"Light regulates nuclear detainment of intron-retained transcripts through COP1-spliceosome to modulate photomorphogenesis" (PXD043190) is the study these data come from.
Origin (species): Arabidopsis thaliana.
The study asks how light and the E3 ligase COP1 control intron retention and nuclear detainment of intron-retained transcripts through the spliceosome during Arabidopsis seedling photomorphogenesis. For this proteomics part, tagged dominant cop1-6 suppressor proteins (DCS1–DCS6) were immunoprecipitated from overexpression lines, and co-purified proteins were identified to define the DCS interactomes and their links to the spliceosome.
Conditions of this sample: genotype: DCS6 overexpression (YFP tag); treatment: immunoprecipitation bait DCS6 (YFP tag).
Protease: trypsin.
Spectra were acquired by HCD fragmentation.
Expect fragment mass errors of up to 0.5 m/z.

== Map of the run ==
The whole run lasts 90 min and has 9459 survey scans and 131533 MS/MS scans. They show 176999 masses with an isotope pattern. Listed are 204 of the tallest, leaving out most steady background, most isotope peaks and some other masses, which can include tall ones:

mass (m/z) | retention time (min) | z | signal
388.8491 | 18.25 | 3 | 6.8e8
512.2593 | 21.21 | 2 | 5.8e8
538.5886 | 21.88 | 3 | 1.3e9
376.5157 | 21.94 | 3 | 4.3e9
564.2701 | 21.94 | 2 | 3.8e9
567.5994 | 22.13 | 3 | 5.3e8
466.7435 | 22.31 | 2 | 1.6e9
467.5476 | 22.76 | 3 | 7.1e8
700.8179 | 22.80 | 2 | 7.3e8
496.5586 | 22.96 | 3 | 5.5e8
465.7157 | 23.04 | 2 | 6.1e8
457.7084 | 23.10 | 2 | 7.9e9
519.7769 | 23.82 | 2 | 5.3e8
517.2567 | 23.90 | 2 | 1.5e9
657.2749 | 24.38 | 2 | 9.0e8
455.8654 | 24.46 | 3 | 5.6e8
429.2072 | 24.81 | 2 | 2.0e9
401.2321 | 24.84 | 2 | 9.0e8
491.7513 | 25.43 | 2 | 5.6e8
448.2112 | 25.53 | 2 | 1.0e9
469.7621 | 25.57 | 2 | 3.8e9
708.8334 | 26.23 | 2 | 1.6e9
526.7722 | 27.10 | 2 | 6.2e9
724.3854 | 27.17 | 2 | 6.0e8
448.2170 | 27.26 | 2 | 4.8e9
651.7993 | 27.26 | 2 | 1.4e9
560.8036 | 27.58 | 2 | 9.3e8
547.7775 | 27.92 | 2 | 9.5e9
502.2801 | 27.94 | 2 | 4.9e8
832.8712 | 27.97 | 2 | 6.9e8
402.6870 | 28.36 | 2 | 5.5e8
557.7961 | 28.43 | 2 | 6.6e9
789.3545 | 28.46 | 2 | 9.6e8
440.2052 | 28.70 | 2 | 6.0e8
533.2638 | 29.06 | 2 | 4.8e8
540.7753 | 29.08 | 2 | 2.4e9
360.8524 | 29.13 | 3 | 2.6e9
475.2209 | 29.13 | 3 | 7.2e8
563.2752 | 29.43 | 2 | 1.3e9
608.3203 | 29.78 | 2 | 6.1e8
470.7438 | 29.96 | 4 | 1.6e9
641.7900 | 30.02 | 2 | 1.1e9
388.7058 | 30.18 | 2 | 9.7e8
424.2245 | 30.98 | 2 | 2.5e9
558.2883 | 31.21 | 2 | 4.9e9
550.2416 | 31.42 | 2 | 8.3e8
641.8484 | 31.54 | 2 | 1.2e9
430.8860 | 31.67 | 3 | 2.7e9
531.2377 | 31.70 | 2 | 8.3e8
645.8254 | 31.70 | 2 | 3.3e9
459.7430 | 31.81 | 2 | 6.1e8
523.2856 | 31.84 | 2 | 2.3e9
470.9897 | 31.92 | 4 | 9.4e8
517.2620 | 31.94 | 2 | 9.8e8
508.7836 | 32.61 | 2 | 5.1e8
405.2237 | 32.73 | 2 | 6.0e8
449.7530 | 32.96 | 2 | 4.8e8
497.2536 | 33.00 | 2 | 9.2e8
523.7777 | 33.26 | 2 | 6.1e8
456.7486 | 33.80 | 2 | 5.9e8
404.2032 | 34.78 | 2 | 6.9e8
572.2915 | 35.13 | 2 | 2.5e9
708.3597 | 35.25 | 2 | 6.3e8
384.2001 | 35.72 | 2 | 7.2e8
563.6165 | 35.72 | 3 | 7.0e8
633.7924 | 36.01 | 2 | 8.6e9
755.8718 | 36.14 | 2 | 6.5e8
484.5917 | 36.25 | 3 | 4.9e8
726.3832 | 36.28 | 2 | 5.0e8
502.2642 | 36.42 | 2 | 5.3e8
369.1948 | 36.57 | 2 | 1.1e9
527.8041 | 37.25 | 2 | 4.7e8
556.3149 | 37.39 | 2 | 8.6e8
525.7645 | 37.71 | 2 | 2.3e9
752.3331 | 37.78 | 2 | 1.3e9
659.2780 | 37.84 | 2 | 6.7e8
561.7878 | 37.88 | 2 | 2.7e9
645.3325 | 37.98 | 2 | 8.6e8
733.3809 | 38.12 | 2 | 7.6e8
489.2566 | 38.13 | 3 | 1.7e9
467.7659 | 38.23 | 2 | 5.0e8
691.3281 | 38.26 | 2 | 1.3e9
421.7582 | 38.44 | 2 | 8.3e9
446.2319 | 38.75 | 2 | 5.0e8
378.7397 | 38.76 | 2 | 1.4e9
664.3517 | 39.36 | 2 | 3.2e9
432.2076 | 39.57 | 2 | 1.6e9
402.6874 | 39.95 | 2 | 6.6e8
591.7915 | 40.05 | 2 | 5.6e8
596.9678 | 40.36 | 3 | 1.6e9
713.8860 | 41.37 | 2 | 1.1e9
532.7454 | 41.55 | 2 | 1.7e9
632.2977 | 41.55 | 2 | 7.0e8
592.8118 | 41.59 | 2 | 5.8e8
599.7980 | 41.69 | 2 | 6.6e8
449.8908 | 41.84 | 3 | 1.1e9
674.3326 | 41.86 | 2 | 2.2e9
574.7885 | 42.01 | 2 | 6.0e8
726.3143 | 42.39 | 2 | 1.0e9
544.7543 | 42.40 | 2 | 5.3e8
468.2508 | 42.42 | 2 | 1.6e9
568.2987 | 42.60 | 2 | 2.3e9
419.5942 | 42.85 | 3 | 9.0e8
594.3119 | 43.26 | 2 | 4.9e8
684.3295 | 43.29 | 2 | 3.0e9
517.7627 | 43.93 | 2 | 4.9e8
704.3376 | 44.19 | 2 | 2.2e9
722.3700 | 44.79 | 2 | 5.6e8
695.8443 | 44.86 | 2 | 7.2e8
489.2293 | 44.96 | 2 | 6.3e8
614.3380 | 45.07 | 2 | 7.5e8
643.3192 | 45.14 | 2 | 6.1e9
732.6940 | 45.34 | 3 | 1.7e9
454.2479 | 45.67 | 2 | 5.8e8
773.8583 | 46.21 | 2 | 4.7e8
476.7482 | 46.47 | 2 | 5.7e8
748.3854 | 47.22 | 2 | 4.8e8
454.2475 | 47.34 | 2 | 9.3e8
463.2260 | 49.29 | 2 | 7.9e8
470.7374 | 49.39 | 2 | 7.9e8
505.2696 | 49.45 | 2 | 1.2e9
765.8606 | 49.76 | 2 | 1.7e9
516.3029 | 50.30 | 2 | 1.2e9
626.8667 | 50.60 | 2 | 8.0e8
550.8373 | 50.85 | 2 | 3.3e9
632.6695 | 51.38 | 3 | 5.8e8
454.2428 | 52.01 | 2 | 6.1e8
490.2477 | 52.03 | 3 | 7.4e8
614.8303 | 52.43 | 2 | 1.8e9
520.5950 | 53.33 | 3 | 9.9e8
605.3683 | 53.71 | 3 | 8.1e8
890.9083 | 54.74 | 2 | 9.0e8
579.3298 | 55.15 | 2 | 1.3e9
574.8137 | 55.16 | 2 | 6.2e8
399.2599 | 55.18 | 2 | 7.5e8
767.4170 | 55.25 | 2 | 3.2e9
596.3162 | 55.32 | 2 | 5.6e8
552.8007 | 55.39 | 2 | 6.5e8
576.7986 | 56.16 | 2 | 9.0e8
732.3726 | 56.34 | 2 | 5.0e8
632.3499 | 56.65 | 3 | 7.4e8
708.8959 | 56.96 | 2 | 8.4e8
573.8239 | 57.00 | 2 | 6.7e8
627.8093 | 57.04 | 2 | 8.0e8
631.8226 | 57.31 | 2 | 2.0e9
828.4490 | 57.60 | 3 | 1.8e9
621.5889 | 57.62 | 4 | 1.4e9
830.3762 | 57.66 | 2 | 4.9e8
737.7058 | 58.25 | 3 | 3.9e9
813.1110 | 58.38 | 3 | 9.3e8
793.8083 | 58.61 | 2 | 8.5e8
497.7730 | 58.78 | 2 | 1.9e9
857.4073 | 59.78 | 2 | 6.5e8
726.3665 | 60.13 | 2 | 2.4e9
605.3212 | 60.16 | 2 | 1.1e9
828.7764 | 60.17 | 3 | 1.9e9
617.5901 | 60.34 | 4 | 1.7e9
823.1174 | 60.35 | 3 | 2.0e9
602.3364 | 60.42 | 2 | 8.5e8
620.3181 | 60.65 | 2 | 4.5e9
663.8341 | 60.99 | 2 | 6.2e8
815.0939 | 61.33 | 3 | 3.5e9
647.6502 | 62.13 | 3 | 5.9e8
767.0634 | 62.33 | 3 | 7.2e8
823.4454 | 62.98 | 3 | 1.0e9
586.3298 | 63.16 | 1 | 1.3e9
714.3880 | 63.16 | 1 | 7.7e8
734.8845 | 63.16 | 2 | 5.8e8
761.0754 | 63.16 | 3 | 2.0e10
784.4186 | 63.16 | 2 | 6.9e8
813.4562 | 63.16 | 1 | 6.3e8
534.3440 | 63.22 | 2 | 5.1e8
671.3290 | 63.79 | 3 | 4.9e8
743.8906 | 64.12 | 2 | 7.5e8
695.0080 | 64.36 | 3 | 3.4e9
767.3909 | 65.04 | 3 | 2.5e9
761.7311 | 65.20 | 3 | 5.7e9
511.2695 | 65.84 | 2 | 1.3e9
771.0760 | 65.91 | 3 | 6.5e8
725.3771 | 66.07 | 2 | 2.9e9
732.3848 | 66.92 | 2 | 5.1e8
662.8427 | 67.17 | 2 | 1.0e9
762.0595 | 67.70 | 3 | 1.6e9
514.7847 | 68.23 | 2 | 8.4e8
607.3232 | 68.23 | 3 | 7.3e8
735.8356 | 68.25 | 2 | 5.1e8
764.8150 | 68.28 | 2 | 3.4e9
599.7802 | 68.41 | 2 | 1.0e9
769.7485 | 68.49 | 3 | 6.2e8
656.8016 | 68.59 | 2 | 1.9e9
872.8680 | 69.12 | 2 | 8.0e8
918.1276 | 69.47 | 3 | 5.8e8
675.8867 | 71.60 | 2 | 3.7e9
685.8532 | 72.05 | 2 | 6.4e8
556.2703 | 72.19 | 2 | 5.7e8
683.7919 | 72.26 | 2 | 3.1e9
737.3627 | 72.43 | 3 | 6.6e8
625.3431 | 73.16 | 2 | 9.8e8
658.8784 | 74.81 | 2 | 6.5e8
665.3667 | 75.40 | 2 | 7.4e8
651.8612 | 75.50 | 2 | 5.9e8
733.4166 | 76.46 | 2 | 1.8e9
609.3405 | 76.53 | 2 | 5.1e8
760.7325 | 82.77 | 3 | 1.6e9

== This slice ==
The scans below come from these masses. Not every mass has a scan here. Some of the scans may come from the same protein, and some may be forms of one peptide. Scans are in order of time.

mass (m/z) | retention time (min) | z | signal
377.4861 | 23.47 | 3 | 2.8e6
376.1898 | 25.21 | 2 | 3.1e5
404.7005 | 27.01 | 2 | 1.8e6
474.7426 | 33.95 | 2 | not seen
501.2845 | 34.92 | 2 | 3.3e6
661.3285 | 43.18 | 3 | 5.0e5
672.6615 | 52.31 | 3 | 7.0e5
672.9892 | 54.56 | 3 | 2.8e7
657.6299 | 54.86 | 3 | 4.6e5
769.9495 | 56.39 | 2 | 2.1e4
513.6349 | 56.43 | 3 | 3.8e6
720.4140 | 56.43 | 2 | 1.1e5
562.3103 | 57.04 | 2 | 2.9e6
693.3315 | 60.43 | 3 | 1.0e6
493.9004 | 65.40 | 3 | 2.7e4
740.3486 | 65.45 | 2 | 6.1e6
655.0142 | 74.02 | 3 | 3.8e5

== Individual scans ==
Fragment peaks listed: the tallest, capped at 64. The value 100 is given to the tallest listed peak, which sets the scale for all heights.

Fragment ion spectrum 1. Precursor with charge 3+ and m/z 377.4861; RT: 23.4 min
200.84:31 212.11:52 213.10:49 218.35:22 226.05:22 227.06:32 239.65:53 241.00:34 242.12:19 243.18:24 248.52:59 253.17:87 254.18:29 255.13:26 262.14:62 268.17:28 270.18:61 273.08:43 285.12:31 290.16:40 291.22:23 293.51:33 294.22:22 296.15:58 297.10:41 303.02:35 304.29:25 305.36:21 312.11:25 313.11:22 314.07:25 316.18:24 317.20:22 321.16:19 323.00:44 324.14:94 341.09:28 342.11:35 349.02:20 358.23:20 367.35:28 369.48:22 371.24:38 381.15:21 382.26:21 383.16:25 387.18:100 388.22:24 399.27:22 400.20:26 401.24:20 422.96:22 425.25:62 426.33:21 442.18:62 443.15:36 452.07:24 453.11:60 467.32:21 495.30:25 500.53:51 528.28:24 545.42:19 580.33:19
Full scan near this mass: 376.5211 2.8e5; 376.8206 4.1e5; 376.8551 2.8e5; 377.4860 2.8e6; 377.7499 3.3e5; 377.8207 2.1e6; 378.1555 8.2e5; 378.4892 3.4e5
Labelled peaks: none
Shortlist: unknown

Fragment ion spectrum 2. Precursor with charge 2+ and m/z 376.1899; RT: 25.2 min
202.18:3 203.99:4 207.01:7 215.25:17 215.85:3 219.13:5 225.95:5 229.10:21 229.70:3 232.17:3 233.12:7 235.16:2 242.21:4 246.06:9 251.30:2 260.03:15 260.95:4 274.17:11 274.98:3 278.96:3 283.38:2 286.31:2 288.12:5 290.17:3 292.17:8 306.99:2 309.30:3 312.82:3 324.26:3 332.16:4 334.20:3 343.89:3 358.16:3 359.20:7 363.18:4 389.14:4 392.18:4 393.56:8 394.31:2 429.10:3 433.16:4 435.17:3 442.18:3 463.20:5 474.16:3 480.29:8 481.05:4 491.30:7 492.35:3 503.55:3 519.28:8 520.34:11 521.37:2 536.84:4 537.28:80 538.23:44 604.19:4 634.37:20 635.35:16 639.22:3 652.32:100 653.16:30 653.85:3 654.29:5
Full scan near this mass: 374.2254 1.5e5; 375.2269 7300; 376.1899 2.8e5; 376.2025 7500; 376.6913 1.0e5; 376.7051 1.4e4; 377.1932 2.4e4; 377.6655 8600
Labelled peaks:
mz,ion
246.06,y2 +AR
480.29,y4 +SF
537.28,y5 +G
652.32,y6 +D
215.25,b2 +VD
359.20,b4 +GS
229.10,y2-NH3
519.28,y5-H2O
520.34,y5-NH3
634.37,y6-H2O
521.37,y5-NH3 isotope
653.16,y6 isotope
Shortlist:
  VDGSFAR	0.99

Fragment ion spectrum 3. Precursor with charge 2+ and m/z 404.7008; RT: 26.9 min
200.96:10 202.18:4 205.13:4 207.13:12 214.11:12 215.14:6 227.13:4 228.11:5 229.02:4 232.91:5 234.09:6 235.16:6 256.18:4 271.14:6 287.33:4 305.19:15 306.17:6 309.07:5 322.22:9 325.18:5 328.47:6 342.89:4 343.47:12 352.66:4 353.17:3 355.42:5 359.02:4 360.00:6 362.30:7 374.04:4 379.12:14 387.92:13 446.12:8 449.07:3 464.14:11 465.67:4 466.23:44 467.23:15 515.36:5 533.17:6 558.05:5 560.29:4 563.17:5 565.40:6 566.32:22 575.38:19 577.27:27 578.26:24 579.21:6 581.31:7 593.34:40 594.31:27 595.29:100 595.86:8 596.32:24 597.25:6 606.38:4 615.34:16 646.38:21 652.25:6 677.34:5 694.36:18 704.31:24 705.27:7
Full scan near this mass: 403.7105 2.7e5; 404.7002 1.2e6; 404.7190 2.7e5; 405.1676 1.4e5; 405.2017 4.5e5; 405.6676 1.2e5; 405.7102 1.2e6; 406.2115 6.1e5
Labelled peaks:
mz,ion
322.22,y2 +FR
379.12,y3 +G
466.23,y4 +S
595.29,y5 +E
694.36,y6 +V
214.11,b2 +NV
305.19,y2-NH3
577.27,y5-H2O
677.34,y6-NH3
325.18,b3-H2O
467.23,y4 isotope
Shortlist:
  NVESGFR	0.80

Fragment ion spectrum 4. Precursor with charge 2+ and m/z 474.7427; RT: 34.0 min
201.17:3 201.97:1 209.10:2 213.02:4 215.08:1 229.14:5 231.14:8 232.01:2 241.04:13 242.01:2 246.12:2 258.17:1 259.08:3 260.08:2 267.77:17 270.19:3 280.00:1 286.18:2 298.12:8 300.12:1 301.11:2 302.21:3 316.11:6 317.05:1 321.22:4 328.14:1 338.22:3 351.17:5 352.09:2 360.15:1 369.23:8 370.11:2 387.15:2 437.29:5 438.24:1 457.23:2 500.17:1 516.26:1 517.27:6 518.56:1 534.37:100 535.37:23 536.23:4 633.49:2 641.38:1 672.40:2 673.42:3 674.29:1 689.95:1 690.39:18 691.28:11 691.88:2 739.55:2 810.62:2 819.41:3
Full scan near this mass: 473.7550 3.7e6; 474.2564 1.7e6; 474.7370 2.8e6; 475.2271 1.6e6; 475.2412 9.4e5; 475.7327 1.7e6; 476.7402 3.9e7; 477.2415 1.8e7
Labelled peaks:
mz,ion
338.22,y2 +YR
437.29,y3 +V
534.37,y4 +P
267.77,y4²⁺
690.39,y6 +GV
819.41,y7 +E
259.08,b2 +EE
316.11,b3 +G
321.22,y2-NH3
517.27,y4-NH3
672.40,y6-H2O
673.42,y6-NH3
241.04,b2-H2O
298.12,b3-H2O
231.14,a2
438.24,y3 isotope
535.37,y4 isotope
674.29,y6-NH3 isotope
691.28,y6 isotope
Shortlist:
  EEGVPVYR	0.99

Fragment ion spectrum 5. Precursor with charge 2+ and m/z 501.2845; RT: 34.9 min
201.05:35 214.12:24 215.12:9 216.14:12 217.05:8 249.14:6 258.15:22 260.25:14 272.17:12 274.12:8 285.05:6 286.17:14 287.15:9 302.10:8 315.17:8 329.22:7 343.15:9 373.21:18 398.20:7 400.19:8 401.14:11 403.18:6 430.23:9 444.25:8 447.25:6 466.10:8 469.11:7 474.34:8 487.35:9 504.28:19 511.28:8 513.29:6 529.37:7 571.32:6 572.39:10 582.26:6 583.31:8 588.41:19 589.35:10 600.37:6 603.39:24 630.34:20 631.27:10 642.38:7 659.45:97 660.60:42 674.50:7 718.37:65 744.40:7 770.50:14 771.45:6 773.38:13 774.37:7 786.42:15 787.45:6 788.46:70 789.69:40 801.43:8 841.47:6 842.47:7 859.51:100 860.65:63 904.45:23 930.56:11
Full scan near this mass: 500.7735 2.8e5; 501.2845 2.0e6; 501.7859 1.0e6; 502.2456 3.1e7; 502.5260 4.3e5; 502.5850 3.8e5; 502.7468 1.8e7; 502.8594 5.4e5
Labelled peaks:
mz,ion
260.25,y2 +LK
373.21,y3 +L
474.34,y4 +T
588.41,y5 +N
659.45,y6 +A
788.46,y7 +E
859.51,y8 +A
430.23,y8²⁺
930.56,y9 +A
214.12,b3 +AAA
343.15,b4 +E
571.32,y5-NH3
642.38,y6-NH3
770.50,y7-H2O
841.47,y8-H2O
842.47,y8-NH3
511.28,b6-NH3
315.17,a4
589.35,y5 isotope
660.60,y6 isotope
860.65,y8 isotope
Shortlist:
  AAAEANTLLK	0.99

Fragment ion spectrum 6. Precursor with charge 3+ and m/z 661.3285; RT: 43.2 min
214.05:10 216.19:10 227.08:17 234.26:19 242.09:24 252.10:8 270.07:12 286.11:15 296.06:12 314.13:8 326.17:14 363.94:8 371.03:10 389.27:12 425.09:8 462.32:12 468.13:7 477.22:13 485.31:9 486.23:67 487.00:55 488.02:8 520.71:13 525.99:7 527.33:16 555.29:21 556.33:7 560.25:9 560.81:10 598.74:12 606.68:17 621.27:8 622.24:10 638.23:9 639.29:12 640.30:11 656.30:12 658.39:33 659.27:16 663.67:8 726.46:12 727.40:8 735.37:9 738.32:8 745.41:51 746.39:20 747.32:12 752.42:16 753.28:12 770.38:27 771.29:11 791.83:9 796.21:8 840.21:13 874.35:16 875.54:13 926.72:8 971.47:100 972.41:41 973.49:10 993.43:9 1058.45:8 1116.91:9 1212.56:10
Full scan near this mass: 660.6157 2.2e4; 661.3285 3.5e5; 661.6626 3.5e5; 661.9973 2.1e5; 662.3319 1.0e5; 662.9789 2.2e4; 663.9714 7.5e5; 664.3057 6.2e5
Labelled peaks:
mz,ion
234.26,y2 +SK
462.32,y4 +EV
658.39,y6 +PV
745.41,y7 +S
874.35,y8 +E
971.47,y9 +P
486.23,y9²⁺
1058.45,y10 +S
1212.56,y12 +PG
606.68,y12²⁺
663.67,y13²⁺ +N
286.11,b3 +LGD
555.29,b6 +PTA
656.30,b7 +T
770.38,b8 +N
638.23,b7-H2O
993.43,b11-H2O
527.33,a6
556.33,b6 isotope
659.27,y6 isotope
746.39,y7 isotope
771.29,b8 isotope
972.41,y9 isotope
Shortlist:
  LGDPTATNPGSPESPVEVSK	0.99

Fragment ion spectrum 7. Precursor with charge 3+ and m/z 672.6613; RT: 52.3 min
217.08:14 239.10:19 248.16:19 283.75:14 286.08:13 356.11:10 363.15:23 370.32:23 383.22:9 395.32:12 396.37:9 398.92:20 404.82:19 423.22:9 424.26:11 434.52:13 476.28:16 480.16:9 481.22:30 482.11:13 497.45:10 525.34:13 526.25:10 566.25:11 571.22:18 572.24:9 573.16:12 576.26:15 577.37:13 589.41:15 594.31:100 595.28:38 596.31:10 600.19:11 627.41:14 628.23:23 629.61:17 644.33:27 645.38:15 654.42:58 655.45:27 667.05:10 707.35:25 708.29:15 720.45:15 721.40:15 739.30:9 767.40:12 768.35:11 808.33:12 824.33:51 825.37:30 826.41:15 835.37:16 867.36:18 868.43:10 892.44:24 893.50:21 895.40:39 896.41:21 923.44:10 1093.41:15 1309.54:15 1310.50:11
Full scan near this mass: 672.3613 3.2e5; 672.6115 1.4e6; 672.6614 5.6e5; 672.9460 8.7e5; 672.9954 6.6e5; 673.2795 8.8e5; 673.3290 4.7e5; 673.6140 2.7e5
Labelled peaks:
mz,ion
248.16,y2 +TK
363.15,y3 +D
476.28,y4 +L
589.41,y5 +L
720.45,y6 +M
835.37,y7 +D
892.44,y8 +G
1093.41,y10 +SN
1309.54,y12 +TD
239.10,b2 +TH
481.22,b5 +GAN
594.31,b6 +I
707.35,b7 +I
808.33,b8 +T
404.82,b8²⁺
923.44,b9 +D
576.26,b6-H2O
595.28,b6 isotope
708.29,b7 isotope
1310.50,y12 isotope
Shortlist:
  THGANIITDSNGDMLLDTK	0.99

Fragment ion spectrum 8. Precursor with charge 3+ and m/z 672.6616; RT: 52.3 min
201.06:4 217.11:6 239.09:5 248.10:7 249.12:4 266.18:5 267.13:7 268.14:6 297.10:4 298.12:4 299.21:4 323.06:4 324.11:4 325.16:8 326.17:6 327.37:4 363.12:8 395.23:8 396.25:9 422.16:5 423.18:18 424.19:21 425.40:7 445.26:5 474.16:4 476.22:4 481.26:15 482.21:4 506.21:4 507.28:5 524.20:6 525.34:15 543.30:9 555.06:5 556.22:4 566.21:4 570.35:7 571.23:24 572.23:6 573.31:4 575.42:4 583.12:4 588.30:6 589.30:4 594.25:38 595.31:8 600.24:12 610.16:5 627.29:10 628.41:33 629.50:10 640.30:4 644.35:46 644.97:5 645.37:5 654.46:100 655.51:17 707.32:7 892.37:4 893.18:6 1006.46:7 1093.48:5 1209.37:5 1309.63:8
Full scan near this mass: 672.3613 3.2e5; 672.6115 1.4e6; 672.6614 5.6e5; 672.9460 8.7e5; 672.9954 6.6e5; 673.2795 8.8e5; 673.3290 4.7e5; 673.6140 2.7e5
The same precursor as scan 7 and at about the same time. Recurring here: scan 7's b6, b7, y2, y3, y4, y8, y10 and y12.
Labelled peaks:
mz,ion
248.10,y2 +TK
363.12,y3 +D
476.22,y4 +L
892.37,y8
1006.46,y9 +N
1093.48,y10 +S
1309.63,y12 +TD
239.09,b2 +TH
481.26,b5 +GAN
594.25,b6 +I
707.32,b7 +I
571.23,y5-H2O
482.21,b5 isotope
572.23,y5-H2O isotope
595.31,b6 isotope
Shortlist:
  THGANIITDSNGDMLLDTK	0.99

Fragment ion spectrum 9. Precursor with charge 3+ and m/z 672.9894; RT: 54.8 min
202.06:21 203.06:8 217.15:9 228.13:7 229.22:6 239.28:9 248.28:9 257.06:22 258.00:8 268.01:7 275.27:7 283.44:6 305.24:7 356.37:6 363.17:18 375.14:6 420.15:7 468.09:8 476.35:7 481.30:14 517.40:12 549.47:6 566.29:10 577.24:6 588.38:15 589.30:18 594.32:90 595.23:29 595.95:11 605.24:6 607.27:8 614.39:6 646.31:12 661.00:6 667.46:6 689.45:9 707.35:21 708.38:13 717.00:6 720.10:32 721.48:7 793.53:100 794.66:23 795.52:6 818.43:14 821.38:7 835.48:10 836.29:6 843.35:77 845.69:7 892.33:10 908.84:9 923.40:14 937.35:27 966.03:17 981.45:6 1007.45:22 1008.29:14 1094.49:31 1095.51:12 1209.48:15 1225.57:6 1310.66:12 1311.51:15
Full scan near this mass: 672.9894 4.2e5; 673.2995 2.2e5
Compared with scan 8, this peptide measures about 0.98 Da heavier. Recurring here: that scan's b5, b6, b7, y2, y3, y4 and y8.
Labelled peaks:
mz,ion
248.28,y2 +TK
363.17,y3 +D
476.35,y4 +L
589.30,y5 +L
835.48,y7 +DM
892.33,y8 +G
1007.45,y9 +N[+0.9840]
1094.49,y10 +S
1209.48,y11 +D
605.24,y11²⁺
1310.66,y12 +T
481.30,b5
594.32,b6 +I
707.35,b7 +I
923.40,b9 +TD
818.43,y7-NH3
577.24,b6-NH3
566.29,a6
595.23,b6 isotope
836.29,y7 isotope
1008.29,y9 isotope
1095.51,y10 isotope
Shortlist:
  THGANIITDSN[+0.9840]GDMLLDTK	0.98

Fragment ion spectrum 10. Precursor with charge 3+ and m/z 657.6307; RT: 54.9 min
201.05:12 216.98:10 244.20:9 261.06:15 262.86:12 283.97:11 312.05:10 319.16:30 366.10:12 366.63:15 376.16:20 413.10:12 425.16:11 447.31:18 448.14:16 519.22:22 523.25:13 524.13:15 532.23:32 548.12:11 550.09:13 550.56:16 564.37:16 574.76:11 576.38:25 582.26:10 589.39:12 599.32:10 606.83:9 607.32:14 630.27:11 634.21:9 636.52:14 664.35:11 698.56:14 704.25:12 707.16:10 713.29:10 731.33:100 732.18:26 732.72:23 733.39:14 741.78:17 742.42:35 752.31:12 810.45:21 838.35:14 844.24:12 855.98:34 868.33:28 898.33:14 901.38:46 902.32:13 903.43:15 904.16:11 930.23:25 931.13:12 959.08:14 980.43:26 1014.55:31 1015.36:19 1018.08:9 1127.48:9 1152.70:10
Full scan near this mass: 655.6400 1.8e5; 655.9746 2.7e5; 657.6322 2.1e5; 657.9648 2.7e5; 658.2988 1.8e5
Labelled peaks:
mz,ion
319.16,y2 +YH
448.14,y3 +E
519.22,y4 +A
634.21,y5 +D
731.33,y6 +P
844.24,y7 +I
901.38,y8 +G
1014.55,y9 +L
576.38,y10²⁺ +H
741.78,y13²⁺ +DSE
855.98,y15²⁺ +DI
261.06,b2 +LM[+15.9949]
376.16,b3 +D
1127.48,b10
564.37,b10²⁺
713.29,y6-H2O
732.18,y6 isotope
902.32,y8 isotope
1015.36,y9 isotope
Shortlist:
  LM[+15.9949]DIDSEHLGIPDAEYH	0.99

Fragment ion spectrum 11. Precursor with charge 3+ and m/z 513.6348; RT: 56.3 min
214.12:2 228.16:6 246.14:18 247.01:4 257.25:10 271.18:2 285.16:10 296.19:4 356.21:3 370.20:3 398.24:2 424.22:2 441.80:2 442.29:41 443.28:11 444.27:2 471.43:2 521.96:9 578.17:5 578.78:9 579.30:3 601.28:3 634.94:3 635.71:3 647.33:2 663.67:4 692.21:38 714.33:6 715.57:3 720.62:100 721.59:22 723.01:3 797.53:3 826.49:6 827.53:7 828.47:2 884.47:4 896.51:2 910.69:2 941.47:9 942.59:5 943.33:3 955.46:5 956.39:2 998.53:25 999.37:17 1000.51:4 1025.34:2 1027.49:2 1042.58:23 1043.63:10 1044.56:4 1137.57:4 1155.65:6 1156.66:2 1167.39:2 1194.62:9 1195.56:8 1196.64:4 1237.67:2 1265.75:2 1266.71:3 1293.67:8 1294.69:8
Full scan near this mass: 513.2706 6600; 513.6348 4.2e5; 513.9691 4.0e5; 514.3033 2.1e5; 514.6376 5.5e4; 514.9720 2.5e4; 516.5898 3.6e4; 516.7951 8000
Labelled peaks:
mz,ion
246.14,y2 +VK
442.29,y4 +PV
955.46,y8
1042.58,y9 +S
521.96,y9²⁺
1155.65,y10 +I
578.78,y10²⁺
634.94,y11²⁺ +L
692.21,y13²⁺ +GG
720.62,y14²⁺ +G
214.12,b3 +VGG
271.18,b4 +G
1194.62,b12
1293.67,b13 +V
228.16,y2-H2O
424.22,y4-H2O
356.21,a5
443.28,y4 isotope
956.39,y8 isotope
1043.63,y9 isotope
1156.66,y10 isotope
1195.56,b12 isotope
Shortlist:
  VGGGLISELRDPVVK	0.99

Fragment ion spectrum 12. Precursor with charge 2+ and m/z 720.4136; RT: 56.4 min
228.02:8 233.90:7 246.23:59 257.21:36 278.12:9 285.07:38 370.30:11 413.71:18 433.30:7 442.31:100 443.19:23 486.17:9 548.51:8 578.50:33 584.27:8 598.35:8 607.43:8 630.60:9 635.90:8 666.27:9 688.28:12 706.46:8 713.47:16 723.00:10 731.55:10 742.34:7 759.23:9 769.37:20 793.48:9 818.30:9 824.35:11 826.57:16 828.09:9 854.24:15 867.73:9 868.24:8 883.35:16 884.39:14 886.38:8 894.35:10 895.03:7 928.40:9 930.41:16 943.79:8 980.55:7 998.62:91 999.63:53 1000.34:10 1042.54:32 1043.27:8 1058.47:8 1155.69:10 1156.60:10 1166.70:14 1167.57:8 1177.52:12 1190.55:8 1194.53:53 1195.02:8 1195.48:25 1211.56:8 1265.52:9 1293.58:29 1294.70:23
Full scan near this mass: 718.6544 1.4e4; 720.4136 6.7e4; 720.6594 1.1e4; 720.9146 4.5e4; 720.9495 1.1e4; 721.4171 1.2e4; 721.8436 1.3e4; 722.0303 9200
Against scan 11, the neutral mass is about 99.07 Da lighter. The two peak together, so the shorter may have broken off the longer in the ion source. Recurring here: that scan's y2, y4, y9, y10 and y10²⁺. Shifted by that mass: that scan's b13 to 1194.53 (b12 here).
Labelled peaks:
mz,ion
246.23,y2 +VK
442.31,y4 +PV
713.47,y6 +RD
826.57,y7 +L
413.71,y7²⁺
1042.54,y9 +SE
1155.69,y10 +I
578.50,y10²⁺
285.07,b4
883.35,b9
998.62,b10 +D
548.51,b11²⁺ +P
1194.53,b12 +V
1293.58,b13 +V
228.02,y2-H2O
433.30,b9-H2O²⁺
980.55,b10-H2O
1177.52,b12-NH3
257.21,a4
370.30,a5
443.19,y4 isotope
999.63,b10 isotope
1294.70,b13 isotope
Shortlist:
  GGGLISELRDPVVK	0.99

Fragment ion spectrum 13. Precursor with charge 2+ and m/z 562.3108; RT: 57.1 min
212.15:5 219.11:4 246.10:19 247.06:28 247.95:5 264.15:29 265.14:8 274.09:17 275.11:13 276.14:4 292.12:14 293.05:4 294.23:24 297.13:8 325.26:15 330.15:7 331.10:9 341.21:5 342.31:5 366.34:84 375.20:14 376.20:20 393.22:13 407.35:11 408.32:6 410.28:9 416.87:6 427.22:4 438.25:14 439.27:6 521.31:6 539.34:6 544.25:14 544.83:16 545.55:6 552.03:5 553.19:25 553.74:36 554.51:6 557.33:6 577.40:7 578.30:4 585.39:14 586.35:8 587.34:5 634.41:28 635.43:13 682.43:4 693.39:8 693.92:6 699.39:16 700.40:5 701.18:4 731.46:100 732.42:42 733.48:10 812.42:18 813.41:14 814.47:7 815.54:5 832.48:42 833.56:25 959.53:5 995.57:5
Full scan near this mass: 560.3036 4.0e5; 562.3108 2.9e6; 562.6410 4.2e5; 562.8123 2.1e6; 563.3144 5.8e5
Labelled peaks:
mz,ion
294.23,y2 +FK
407.35,y3 +L
577.40,y5 +GL
634.41,y6 +G
731.46,y7 +P
366.34,y7²⁺
832.48,y8 +T
416.87,y8²⁺
995.57,y9 +Y
292.12,b2 +QY
393.22,b3 +T
274.09,b2-H2O
375.20,b3-H2O
376.20,b3-NH3
699.39,b7-H2O
812.42,b8-H2O
959.53,b9-H2O
264.15,a2
553.74,prec-H2O²⁺
635.43,y6 isotope
732.42,y7 isotope
833.56,y8 isotope
Shortlist:
  QYTPGGLLFK	0.99

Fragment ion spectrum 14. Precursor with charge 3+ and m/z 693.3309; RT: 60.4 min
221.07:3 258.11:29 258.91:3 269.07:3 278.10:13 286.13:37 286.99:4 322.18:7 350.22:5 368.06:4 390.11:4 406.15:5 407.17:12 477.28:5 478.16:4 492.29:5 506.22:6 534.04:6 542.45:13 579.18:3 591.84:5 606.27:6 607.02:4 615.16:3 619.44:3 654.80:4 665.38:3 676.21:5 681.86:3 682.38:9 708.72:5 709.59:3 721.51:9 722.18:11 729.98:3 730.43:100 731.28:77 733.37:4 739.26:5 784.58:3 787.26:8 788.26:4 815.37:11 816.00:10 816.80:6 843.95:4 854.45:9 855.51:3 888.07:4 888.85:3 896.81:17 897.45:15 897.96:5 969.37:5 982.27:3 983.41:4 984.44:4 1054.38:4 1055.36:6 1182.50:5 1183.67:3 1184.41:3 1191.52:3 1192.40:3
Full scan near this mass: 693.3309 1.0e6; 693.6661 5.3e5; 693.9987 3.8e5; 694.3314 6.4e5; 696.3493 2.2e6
Labelled peaks:
mz,ion
278.10,y2 +MK
854.45,y7
983.41,y8 +E
1054.38,y9 +A
1191.52,y10 +H
681.86,y12²⁺ +GN
730.43,y13²⁺ +P
815.37,y15²⁺ +GI
896.81,y16²⁺ +Y
286.13,b2 +VW
506.22,b4 +YG
619.44,b5 +I
729.98,b13²⁺
258.11,a2
855.51,y7 isotope
1192.40,y10 isotope
Shortlist:
  VWYGIPGNHAESFENVMK	0.99

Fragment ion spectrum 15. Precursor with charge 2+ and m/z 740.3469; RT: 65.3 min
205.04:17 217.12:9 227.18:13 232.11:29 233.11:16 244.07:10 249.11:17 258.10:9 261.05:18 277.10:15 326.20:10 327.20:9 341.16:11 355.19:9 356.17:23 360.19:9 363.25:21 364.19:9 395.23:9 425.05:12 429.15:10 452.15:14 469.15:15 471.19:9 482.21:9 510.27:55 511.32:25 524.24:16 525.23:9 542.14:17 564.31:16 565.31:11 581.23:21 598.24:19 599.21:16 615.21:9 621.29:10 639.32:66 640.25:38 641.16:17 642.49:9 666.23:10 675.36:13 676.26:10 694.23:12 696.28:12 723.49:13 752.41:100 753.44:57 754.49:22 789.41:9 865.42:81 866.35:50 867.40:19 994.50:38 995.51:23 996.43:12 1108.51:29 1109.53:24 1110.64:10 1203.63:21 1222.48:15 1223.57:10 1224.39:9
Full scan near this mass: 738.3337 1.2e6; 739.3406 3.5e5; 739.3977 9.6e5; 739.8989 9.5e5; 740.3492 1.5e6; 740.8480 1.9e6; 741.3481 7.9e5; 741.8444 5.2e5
Labelled peaks:
mz,ion
232.11,y2 +GR
363.25,y3 +M
510.27,y4 +F
639.32,y5 +E
752.41,y6 +L
865.42,y7 +L
994.50,y8 +E
1108.51,y9 +N
1222.48,y10 +N
258.10,b3 +GEA
615.21,b6 +NNE
621.29,y5-H2O
355.19,b4-NH3
469.15,b5-NH3
598.24,b6-NH3
511.32,y4 isotope
753.44,y6 isotope
866.35,y7 isotope
995.51,y8 isotope
1109.53,y9 isotope
1223.57,y10 isotope
Shortlist:
  GEANNELLEFMGR	0.99

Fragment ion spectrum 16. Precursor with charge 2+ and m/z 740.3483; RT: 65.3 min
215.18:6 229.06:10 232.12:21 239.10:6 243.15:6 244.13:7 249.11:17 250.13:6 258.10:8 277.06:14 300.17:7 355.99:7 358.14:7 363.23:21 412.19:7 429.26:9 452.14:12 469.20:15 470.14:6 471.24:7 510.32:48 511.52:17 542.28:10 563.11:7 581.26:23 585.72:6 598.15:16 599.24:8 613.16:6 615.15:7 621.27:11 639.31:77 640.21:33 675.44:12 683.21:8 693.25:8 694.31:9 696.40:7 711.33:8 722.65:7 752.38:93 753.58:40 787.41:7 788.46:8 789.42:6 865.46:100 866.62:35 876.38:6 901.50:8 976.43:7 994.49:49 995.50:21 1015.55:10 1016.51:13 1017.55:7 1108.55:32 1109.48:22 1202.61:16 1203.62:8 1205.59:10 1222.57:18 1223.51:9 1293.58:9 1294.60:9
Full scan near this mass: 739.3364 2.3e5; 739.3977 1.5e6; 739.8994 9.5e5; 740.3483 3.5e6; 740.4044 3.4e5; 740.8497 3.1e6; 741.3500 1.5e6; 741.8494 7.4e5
Same precursor as scan 15 and at about the same time. The peaks in common include that scan's y3, y4, y5, y6, y7, y8, y9 and y10.
Labelled peaks:
mz,ion
232.12,y2 +GR
363.23,y3 +M
510.32,y4 +F
639.31,y5 +E
752.38,y6 +L
865.46,y7 +L
994.49,y8 +E
1108.55,y9 +N
1222.57,y10 +N
1293.58,y11 +A
258.10,b3 +GEA
615.15,b6 +NNE
215.18,y2-NH3
621.27,y5-H2O
976.43,y8-H2O
1205.59,y10-NH3
469.20,b5-NH3
598.15,b6-NH3
711.33,b7-NH3
470.14,b5-NH3 isotope
599.24,b6-NH3 isotope
640.21,y5 isotope
753.58,y6 isotope
866.62,y7 isotope
995.50,y8 isotope
1109.48,y9 isotope
1223.51,y10 isotope
Shortlist:
  GEANNELLEFMGR	0.99

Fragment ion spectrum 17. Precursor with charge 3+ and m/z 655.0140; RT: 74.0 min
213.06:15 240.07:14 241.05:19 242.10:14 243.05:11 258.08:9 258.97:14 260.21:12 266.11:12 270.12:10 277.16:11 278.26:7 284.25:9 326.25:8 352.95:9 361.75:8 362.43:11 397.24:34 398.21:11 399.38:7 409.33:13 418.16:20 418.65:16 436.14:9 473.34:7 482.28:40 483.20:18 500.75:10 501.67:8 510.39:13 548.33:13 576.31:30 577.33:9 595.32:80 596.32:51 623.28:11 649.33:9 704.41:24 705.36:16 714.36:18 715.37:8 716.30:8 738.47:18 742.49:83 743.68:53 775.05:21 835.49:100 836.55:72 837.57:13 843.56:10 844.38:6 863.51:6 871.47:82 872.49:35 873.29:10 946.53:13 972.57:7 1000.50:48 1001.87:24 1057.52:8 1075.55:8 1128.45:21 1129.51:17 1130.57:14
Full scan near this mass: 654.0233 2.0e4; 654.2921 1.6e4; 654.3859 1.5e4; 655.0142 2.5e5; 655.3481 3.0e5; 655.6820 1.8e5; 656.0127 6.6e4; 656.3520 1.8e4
Labelled peaks:
mz,ion
260.21,y2 +QL
397.24,y3 +H
510.39,y4 +L
623.28,y5 +L
738.47,y6 +D
835.49,y7 +P
270.12,b2 +RL
595.32,b5 +PDL
742.49,b6 +F
871.47,b7 +E
1000.50,b8 +E
500.75,b8²⁺
1128.45,b9 +Q
946.53,y8-NH3
473.34,y8-H2O²⁺
1075.55,y9-NH3
775.05,b13-H2O²⁺
972.57,a8
482.28,b4 or y8²⁺
843.56,b14-H2O²⁺ or a7
649.33,prec-H2O³⁺
398.21,y3 isotope
872.49,b7 isotope
1129.51,b9 isotope
Shortlist:
  RLPDLFEEQPDLLHQL	0.99

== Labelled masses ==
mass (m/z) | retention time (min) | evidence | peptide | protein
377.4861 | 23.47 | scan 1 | not assigned | -
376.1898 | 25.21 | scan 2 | VDGSFAR | a variant or close relative of Thioredoxin domain-containing protein (A0A178VM82)
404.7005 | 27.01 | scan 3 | NVESGFR (uncertain) | RH26, if the peptide is right
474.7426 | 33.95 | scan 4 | EEGVPVYR | JMJ14
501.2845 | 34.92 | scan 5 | AAAEANTLLK | RH26
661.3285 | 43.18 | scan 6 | LGDPTATNPGSPESPVEVSK | hypothetical protein (A0A7G2EVJ2)
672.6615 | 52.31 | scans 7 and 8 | THGANIITDSNGDMLLDTK | SAC3A
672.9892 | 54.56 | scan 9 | THGANIITDSN[+0.9840]GDMLLDTK | SAC3A
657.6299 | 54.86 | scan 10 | LM[+15.9949]DIDSEHLGIPDAEYH | PCNA (or a close relative)
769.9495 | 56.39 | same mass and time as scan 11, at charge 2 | VGGGLISELRDPVVK | Thioredoxin domain-containing protein (A0A178VM82)
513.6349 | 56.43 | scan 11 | VGGGLISELRDPVVK | Thioredoxin domain-containing protein (A0A178VM82)
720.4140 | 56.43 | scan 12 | GGGLISELRDPVVK | Thioredoxin domain-containing protein (A0A178VM82)
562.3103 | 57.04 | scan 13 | QYTPGGLLFK | At4g02290 (or a close relative)
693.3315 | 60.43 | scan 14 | VWYGIPGNHAESFENVMK | JMJ14
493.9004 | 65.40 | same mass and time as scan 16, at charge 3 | GEANNELLEFMGR | At5g63440
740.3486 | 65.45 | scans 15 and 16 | GEANNELLEFMGR | At5g63440
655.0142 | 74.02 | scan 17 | RLPDLFEEQPDLLHQL | JMJ14

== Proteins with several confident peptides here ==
- Scans 2, 11 and 12: 3 peptides of Thioredoxin domain-containing protein (AXX17_At3g51050, A0A178VM82) or of its close relatives.
- Scans 4, 14 and 17: 3 peptides of Lysine-specific demethylase JMJ14 (JMJ14, Q8GUI6). These scans cover residues 328-345, 347-362 and 373-380 of its 954 residues.